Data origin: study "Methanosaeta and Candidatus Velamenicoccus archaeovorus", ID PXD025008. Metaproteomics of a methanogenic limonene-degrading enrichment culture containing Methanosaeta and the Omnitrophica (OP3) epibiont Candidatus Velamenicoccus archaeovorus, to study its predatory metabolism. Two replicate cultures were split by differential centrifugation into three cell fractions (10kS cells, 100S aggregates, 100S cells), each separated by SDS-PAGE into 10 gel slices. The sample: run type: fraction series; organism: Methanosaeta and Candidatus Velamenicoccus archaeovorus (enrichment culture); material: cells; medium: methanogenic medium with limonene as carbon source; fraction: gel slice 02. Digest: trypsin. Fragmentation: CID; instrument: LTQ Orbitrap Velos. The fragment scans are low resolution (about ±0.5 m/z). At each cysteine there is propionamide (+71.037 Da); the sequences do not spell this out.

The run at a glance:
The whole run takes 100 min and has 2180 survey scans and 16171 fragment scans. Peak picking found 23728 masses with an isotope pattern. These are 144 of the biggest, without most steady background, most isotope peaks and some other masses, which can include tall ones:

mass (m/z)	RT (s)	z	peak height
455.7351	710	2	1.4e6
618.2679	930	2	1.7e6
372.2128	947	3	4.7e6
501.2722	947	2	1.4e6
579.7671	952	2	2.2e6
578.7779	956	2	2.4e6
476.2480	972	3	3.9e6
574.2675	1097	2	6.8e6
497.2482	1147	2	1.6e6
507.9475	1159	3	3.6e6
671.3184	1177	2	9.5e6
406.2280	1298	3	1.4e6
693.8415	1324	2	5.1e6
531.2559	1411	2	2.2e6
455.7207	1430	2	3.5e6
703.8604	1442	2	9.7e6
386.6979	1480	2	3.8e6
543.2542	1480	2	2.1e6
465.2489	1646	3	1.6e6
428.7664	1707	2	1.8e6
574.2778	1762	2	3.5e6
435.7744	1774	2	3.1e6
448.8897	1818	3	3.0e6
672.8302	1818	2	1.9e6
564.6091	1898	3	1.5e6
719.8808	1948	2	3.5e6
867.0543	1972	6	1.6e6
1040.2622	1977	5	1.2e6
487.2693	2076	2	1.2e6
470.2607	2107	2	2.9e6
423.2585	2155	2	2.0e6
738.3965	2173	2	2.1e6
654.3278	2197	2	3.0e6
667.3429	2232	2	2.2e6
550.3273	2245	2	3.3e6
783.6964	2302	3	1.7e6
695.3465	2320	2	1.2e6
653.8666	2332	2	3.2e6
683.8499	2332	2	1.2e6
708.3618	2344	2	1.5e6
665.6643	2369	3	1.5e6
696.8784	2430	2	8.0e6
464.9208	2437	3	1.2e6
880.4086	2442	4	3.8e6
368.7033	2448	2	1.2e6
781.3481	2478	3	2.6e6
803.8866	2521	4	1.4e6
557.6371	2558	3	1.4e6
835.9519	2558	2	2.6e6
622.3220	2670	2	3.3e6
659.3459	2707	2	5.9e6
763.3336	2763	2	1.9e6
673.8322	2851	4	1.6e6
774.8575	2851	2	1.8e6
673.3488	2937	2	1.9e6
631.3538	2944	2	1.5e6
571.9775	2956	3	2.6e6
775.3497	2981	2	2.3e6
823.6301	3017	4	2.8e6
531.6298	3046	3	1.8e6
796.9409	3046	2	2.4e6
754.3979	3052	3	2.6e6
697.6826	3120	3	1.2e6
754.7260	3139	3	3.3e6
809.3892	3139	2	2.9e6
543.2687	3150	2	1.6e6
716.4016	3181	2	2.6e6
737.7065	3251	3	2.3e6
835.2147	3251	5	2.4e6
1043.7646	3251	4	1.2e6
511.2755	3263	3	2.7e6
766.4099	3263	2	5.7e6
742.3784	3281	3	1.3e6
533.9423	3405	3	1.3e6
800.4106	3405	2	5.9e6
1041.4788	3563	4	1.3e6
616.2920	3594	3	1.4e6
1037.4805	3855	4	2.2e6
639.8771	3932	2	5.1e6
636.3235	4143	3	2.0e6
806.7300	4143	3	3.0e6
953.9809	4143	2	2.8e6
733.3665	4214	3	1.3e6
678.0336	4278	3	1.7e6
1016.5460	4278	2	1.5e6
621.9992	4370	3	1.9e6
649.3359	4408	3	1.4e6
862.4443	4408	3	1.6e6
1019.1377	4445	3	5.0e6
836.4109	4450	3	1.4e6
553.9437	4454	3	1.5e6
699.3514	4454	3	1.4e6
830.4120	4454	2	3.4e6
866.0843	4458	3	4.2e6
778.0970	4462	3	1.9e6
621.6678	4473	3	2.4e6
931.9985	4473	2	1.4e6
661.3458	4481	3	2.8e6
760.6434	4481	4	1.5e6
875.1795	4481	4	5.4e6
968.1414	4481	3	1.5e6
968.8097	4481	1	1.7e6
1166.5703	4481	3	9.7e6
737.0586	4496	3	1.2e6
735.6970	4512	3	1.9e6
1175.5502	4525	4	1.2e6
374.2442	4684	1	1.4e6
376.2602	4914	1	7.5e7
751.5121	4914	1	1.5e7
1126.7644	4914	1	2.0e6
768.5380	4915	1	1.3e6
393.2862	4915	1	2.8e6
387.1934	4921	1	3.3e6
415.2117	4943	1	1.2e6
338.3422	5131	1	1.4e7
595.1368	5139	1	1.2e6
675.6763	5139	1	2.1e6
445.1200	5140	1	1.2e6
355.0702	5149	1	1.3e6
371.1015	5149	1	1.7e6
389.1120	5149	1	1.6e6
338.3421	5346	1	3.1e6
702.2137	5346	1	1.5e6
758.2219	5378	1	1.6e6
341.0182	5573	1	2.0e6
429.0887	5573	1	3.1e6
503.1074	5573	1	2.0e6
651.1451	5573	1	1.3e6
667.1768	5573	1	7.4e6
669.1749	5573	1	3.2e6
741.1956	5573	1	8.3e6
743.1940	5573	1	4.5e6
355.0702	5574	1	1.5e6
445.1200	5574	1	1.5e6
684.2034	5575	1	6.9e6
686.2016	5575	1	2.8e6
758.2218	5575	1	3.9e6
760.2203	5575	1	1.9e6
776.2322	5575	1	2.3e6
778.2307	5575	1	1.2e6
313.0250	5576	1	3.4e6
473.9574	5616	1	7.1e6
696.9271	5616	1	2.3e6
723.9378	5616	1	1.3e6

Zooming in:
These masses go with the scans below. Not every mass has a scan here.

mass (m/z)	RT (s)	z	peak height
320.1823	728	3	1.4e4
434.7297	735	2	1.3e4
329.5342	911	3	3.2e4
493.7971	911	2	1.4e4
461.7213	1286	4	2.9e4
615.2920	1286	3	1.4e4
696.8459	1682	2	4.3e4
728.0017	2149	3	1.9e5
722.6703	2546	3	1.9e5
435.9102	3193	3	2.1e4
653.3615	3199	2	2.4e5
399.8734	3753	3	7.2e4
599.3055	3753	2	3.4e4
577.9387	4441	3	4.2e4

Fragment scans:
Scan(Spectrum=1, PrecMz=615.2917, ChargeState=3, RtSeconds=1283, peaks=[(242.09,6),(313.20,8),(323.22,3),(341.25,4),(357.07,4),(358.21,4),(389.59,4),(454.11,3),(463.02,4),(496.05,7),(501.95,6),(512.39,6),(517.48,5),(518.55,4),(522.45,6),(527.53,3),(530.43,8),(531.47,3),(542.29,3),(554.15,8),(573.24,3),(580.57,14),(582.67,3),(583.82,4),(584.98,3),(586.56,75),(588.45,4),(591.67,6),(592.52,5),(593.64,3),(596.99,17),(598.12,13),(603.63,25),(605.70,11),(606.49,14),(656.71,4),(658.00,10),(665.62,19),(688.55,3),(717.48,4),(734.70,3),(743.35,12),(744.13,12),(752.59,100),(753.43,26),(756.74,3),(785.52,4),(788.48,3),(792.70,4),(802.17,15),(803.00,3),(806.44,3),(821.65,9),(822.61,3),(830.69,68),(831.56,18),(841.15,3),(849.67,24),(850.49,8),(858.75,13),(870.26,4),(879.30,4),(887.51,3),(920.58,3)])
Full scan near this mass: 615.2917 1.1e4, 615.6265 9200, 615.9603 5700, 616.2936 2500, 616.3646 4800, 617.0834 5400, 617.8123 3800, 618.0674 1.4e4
ID: SPGVCFEEEQHPTGKK - 99%
Identified fragments: b3 at 242.09, b4-H2O at 323.22, b4 at 341.25, y5 at 530.43, y5 iso1 at 531.47, y14+++ at 554.15, y15+++ at 586.56, b11++ at 658.00, y11++ at 665.62, y12-H2O++ at 743.35, y12++ at 752.59, b14++ at 785.52, y13++ at 802.17, y14++ at 830.69, b15++ at 849.67

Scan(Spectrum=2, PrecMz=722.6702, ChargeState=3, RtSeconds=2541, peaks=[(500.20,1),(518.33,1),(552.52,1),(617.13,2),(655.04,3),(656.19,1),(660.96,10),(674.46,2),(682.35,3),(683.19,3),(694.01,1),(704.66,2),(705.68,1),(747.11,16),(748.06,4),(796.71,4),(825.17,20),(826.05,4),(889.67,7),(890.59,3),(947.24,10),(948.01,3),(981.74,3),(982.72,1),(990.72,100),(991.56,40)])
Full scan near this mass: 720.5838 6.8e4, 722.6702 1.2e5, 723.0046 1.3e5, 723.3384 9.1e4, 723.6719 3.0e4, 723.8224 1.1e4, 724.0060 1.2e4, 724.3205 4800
ID: SVSDEGVEMENEDSLTLRR - 99%
Identified fragments: y10++ at 617.13, y17+++ at 660.96, y11++ at 682.35, y12++ at 747.11, y13++ at 796.71, y14++ at 825.17, y15++ at 889.67, y16++ at 947.24, y17++ at 990.72

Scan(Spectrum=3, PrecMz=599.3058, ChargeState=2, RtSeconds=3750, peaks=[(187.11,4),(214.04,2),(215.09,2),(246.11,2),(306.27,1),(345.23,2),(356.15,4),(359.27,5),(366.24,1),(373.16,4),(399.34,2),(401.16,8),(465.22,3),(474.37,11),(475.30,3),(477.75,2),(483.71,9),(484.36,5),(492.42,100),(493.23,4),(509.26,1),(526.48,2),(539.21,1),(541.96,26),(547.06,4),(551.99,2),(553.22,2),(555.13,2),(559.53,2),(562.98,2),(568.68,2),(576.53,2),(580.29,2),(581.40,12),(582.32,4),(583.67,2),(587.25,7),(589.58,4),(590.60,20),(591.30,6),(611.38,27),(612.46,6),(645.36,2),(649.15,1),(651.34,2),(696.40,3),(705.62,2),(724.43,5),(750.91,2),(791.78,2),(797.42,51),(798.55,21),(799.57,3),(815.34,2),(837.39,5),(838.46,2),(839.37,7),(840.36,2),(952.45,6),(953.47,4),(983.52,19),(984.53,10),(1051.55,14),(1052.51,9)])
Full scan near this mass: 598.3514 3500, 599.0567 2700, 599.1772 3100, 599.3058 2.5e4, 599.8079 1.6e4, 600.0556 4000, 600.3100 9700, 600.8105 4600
ID: DVWWHDLVK - 99%
Identified fragments: a2 at 187.11, b2 at 215.09, y3 at 359.27, a3 at 373.16, b3 at 401.16, y4 at 474.37, y4 iso1 at 475.30, y7++ at 492.42, y8++ at 541.96, b4 at 587.25, p-H2O++ at 590.60, y5 at 611.38, y5 iso1 at 612.46, a5 at 696.40, b5 at 724.43, y6 at 797.42, y6 iso1 at 798.55, b6 at 839.37, b6 iso1 at 840.36, b7 at 952.45, b7 iso1 at 953.47, y7 at 983.52, y7 iso1 at 984.53, b8 at 1051.55, b8 iso1 at 1052.51

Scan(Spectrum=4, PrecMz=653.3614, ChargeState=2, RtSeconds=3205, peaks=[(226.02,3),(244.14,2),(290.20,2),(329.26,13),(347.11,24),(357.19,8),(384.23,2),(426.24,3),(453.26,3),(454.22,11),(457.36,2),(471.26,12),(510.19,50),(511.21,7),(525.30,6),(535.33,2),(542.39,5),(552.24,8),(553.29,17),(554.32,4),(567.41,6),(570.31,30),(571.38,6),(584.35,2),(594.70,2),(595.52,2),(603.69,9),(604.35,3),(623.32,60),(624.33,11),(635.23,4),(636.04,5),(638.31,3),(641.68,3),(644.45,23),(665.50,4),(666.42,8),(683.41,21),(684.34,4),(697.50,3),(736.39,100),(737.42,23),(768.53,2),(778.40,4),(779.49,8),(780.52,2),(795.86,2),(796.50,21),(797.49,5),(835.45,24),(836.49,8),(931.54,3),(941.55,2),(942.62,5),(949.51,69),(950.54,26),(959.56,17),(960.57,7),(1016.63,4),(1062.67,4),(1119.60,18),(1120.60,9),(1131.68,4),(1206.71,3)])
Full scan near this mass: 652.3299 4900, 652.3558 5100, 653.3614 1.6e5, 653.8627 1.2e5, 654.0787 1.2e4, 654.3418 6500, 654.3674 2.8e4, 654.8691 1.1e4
ID: VSGINVILYGDR - 99%
Identified fragments: b3 at 244.14, y2 at 290.20, a4 at 329.26, y3 at 347.11, b4 at 357.19, b5-H2O at 453.26, b5-NH3 at 454.22, b5 at 471.26, y4 at 510.19, y4 iso1 at 511.21, b6-H2O at 552.24, b6-NH3 at 553.29, b6-NH3 iso1 at 554.32, b6 at 570.31, b6 iso1 at 571.38, y11++ at 603.69, y5 at 623.32, y5 iso1 at 624.33, p-H2O++ at 644.45, b7-H2O at 665.50, b7-NH3 at 666.42, b7 at 683.41, b7 iso1 at 684.34, y6 at 736.39, y6 iso1 at 737.42, a8 at 768.53, b8-H2O at 778.40, b8-NH3 at 779.49, b8-NH3 iso1 at 780.52, b8 at 796.50, b8 iso1 at 797.49, y7 at 835.45, y7 iso1 at 836.49, b9-H2O at 941.55, b9-NH3 at 942.62, y8 at 949.51, y8 iso1 at 950.54, b9 at 959.56, b9 iso1 at 960.57, b10 at 1016.63, y9 at 1062.67, y10 at 1119.60, y10 iso1 at 1120.60, b11 at 1131.68, y11 at 1206.71

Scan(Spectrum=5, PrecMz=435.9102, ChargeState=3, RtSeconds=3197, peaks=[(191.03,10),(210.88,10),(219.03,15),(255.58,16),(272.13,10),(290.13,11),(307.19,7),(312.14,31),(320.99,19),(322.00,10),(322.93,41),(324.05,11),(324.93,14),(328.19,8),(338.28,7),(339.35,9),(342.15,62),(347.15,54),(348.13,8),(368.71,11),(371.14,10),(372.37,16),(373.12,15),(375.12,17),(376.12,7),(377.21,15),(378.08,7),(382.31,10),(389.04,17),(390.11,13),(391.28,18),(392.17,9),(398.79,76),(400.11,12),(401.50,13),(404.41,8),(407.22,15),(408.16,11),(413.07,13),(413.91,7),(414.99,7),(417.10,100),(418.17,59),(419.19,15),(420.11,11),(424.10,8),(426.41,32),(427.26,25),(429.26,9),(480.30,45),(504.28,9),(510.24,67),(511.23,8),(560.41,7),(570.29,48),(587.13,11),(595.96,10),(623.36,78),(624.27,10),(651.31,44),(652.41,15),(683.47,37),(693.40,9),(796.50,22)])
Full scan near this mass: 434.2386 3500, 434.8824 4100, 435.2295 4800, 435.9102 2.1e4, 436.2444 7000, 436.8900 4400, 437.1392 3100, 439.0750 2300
Same neutral mass as scan 4, in a different charge state and at about the same time. Recurring here: that scan's b6, b7, b8, y2, y3, y4 and y5.
ID: VSGINVILYGDR - 99%
Identified fragments: y4++ at 255.58, y2-H2O at 272.13, y2 at 290.13, y5++ at 312.14, b7++ at 342.15, y3 at 347.15, y6++ at 368.71, b8++ at 398.79, b9++ at 480.30, y4 at 510.24, y4 iso1 at 511.23, y10++ at 560.41, b6 at 570.29, y5 at 623.36, y5 iso1 at 624.27, b7 at 683.47, b8 at 796.50

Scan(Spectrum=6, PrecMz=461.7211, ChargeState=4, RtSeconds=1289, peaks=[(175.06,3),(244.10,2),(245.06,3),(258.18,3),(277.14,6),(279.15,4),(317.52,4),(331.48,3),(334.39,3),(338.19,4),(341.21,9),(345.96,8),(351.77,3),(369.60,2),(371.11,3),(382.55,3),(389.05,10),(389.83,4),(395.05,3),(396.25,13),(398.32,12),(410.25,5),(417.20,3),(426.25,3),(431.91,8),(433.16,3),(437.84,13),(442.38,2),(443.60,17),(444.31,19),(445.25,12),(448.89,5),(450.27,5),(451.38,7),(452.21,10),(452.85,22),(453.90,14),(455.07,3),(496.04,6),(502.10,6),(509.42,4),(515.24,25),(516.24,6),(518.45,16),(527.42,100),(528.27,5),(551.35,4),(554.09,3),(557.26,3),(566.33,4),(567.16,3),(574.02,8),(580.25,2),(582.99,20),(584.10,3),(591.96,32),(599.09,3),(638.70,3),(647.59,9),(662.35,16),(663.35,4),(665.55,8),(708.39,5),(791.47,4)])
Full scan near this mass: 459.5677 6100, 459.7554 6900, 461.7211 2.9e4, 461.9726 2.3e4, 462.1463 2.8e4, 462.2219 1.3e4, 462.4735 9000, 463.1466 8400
ID: SPGVCFEEEQHPTGKK - 99%
Identified fragments: b4 at 341.21, b7++ at 396.25, y7++ at 398.32, y4 at 433.16, b5 at 515.24, b5 iso1 at 516.24, y9-H2O++ at 518.45, y9++ at 527.42, y10-H2O++ at 582.99, y10++ at 591.96, b6 at 662.35, b6 iso1 at 663.35, b7 at 791.47

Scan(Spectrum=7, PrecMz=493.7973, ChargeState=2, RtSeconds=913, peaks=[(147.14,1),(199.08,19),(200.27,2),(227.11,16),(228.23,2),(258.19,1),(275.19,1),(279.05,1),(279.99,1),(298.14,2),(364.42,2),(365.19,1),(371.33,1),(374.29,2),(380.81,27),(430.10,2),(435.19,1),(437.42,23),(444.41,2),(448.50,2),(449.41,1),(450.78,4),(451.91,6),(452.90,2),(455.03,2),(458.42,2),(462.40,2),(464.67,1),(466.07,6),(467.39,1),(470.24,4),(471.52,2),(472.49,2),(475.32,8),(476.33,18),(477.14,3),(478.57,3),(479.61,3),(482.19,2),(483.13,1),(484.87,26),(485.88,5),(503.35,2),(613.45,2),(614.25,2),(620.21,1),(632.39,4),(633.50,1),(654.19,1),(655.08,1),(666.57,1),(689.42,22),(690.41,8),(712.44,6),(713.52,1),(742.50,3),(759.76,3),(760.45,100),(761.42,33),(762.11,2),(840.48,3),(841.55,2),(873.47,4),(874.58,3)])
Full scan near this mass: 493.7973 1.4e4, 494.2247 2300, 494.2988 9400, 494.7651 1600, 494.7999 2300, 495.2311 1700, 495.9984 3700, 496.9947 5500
ID: LLAGEEVKK - 99%
Identified fragments: a2 at 199.08, b2 at 227.11, b3 at 298.14, y3 at 374.29, y7++ at 380.81, y8++ at 437.42, p-H2O++ at 484.87, y4 at 503.35, y5 at 632.39, y5 iso1 at 633.50, y6 at 689.42, y6 iso1 at 690.41, b7 at 712.44, b7 iso1 at 713.52, y7-H2O at 742.50, y7 at 760.45, y7 iso1 at 761.42, b8 at 840.48, b8 iso1 at 841.55, y8 at 873.47, y8 iso1 at 874.58

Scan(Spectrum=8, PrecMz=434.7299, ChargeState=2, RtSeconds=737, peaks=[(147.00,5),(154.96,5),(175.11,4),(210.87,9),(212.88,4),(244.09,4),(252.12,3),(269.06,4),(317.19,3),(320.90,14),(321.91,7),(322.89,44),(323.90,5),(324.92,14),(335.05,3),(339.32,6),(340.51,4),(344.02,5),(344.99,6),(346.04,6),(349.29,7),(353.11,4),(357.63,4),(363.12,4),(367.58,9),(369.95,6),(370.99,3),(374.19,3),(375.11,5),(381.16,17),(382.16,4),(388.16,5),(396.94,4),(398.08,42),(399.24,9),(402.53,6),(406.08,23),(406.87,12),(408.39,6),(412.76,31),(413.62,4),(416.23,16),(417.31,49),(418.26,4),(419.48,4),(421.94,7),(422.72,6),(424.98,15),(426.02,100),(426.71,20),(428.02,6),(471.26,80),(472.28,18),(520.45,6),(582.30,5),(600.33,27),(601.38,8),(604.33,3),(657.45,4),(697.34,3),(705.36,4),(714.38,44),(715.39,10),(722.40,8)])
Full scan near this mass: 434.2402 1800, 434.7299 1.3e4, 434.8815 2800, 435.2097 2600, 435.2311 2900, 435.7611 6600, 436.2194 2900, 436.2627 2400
ID: GPNEPGGIK - 98%
Identified fragments: b3-NH3 at 252.12, b3 at 269.06, y3 at 317.19, y4 at 374.19, b4-NH3 at 381.16, b4-NH3 iso1 at 382.16, b4 at 398.08, b4 iso1 at 399.24, p-H2O++ at 426.02, p-NH3++ at 426.71, y5 at 471.26, y5 iso1 at 472.28, y6-H2O at 582.30, y6 at 600.33, y6 iso1 at 601.38, y7-NH3 at 697.34, b8-NH3 at 705.36, y7 at 714.38, y7 iso1 at 715.39, b8 at 722.40

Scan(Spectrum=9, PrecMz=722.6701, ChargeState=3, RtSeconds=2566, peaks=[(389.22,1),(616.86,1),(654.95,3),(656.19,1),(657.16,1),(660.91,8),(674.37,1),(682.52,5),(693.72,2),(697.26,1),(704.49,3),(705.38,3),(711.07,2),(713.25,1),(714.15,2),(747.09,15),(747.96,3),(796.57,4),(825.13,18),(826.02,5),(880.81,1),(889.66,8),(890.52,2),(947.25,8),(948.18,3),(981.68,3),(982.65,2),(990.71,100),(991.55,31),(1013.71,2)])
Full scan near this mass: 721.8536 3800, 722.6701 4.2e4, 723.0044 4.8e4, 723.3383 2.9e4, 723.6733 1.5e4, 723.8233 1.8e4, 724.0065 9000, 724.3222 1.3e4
The same precursor as scan 2 and at about the same time. Recurring here: that scan's y11++, y12++, y13++, y14++, y15++, y16++, y17++ and y17+++.
ID: SVSDEGVEMENEDSLTLRR - 90%
Identified fragments: y17+++ at 660.91, y11++ at 682.52, y12++ at 747.09, y13++ at 796.57, y14++ at 825.13, y15++ at 889.66, y16++ at 947.25, y17-H2O++ at 981.68, y17++ at 990.71

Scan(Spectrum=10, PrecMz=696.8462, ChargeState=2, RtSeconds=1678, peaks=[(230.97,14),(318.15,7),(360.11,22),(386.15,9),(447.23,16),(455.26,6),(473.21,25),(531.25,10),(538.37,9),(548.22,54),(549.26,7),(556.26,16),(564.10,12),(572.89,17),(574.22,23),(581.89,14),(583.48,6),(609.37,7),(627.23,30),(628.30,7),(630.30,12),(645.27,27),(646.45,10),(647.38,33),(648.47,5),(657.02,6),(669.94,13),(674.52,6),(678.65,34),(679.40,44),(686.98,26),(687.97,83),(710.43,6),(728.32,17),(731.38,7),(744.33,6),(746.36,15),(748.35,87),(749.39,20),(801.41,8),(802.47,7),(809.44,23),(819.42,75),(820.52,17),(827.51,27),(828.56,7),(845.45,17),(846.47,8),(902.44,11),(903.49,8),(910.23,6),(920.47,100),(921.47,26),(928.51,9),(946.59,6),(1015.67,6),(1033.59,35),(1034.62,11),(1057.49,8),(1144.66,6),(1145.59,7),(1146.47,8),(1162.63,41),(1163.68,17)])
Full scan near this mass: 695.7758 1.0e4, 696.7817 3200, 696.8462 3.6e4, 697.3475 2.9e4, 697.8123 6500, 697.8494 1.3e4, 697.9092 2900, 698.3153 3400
ID: TEELTATVTEGNK - 99%
Identified fragments: b2 at 230.97, y3 at 318.15, b3 at 360.11, y4 at 447.23, b4-H2O at 455.26, b4 at 473.21, y5-NH3 at 531.25, y5 at 548.22, y5 iso1 at 549.26, b5-H2O at 556.26, b5 at 574.22, y11++ at 581.89, b6-H2O at 627.23, y6-NH3 at 630.30, b6 at 645.27, y6 at 647.38, y6 iso1 at 648.47, p-H2O++ at 687.97, b7-H2O at 728.32, y7-NH3 at 731.38, b7 at 746.36, y7 at 748.35, y7 iso1 at 749.39, y8-H2O at 801.41, y8 at 819.42, y8 iso1 at 820.52, b8 at 845.45, b8 iso1 at 846.47, y9-H2O at 902.44, y9 at 920.47, y9 iso1 at 921.47, b9-H2O at 928.51, b9 at 946.59, y10-H2O at 1015.67, y10 at 1033.59, y10 iso1 at 1034.62, b10-H2O at 1057.49, y11-H2O at 1144.66, y11-NH3 at 1145.59, y11 at 1162.63, y11 iso1 at 1163.68

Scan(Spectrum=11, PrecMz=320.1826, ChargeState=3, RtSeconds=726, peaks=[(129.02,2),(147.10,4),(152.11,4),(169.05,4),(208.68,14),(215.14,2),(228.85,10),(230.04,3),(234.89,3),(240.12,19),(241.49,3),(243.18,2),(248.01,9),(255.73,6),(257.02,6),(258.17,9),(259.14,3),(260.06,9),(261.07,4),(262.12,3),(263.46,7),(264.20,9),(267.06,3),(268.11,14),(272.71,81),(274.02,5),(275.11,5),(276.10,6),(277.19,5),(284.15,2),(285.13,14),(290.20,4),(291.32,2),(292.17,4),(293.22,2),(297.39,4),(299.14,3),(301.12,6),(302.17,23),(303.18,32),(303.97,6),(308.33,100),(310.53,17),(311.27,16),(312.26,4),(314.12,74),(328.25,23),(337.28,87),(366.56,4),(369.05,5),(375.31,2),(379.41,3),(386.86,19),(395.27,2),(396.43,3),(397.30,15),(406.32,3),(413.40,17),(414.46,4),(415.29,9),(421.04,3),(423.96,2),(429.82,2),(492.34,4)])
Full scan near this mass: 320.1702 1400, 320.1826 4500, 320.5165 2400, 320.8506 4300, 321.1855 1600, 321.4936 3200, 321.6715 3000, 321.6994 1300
ID: EGVEQIRK - 98%
Identified fragments: y1 at 147.10, a3 or y6+++ at 258.17, b3-H2O at 268.11, y2-H2O at 285.13, y2 at 303.18, p-H2O+++ at 314.12, y5++ at 337.28, y6++ at 386.86, y7++ or b4 at 415.29

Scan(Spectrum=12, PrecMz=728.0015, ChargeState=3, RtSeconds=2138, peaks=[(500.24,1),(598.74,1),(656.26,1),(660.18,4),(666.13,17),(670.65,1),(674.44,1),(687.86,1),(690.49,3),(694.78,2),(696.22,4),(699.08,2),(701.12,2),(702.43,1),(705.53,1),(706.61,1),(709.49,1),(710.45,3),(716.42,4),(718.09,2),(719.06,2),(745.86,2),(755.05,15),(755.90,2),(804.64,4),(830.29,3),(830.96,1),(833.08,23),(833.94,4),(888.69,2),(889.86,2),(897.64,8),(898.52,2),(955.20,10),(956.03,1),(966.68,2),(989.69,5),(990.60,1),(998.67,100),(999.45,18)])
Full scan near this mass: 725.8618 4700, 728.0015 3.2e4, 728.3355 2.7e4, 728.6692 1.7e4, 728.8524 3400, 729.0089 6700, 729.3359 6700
Against scan 2, this peptide measures about 15.99 Da heavier. Moved by the same mass, divided by the ion's charge: scan 2's y11++ to 690.49, y12++ to 755.05, y13++ to 804.64, y14++ to 833.08, y15++ to 897.64.
ID: SVSDEGVEM(+15.99)ENEDSLTLRR - 99%
Identified fragments: y17+++ at 666.13, y11++ at 690.49, b13-H2O++ at 710.45, y12-H2O++ at 745.86, y12++ at 755.05, y13++ at 804.64, y14++ at 833.08, y15++ at 897.64, y16++ at 955.20, y17++ at 998.67

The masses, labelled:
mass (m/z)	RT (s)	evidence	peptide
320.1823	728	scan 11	EGVEQIRK
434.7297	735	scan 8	GPNEPGGIK
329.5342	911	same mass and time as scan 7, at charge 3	LLAGEEVKK
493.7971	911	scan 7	LLAGEEVKK
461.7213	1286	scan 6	SPGVCFEEEQHPTGKK
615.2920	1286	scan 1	SPGVCFEEEQHPTGKK
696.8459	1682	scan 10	TEELTATVTEGNK
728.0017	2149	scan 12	SVSDEGVEM(+15.99)ENEDSLTLRR
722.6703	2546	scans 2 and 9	SVSDEGVEMENEDSLTLRR
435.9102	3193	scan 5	VSGINVILYGDR
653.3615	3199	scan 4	VSGINVILYGDR
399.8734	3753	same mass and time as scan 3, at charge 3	DVWWHDLVK
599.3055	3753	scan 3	DVWWHDLVK
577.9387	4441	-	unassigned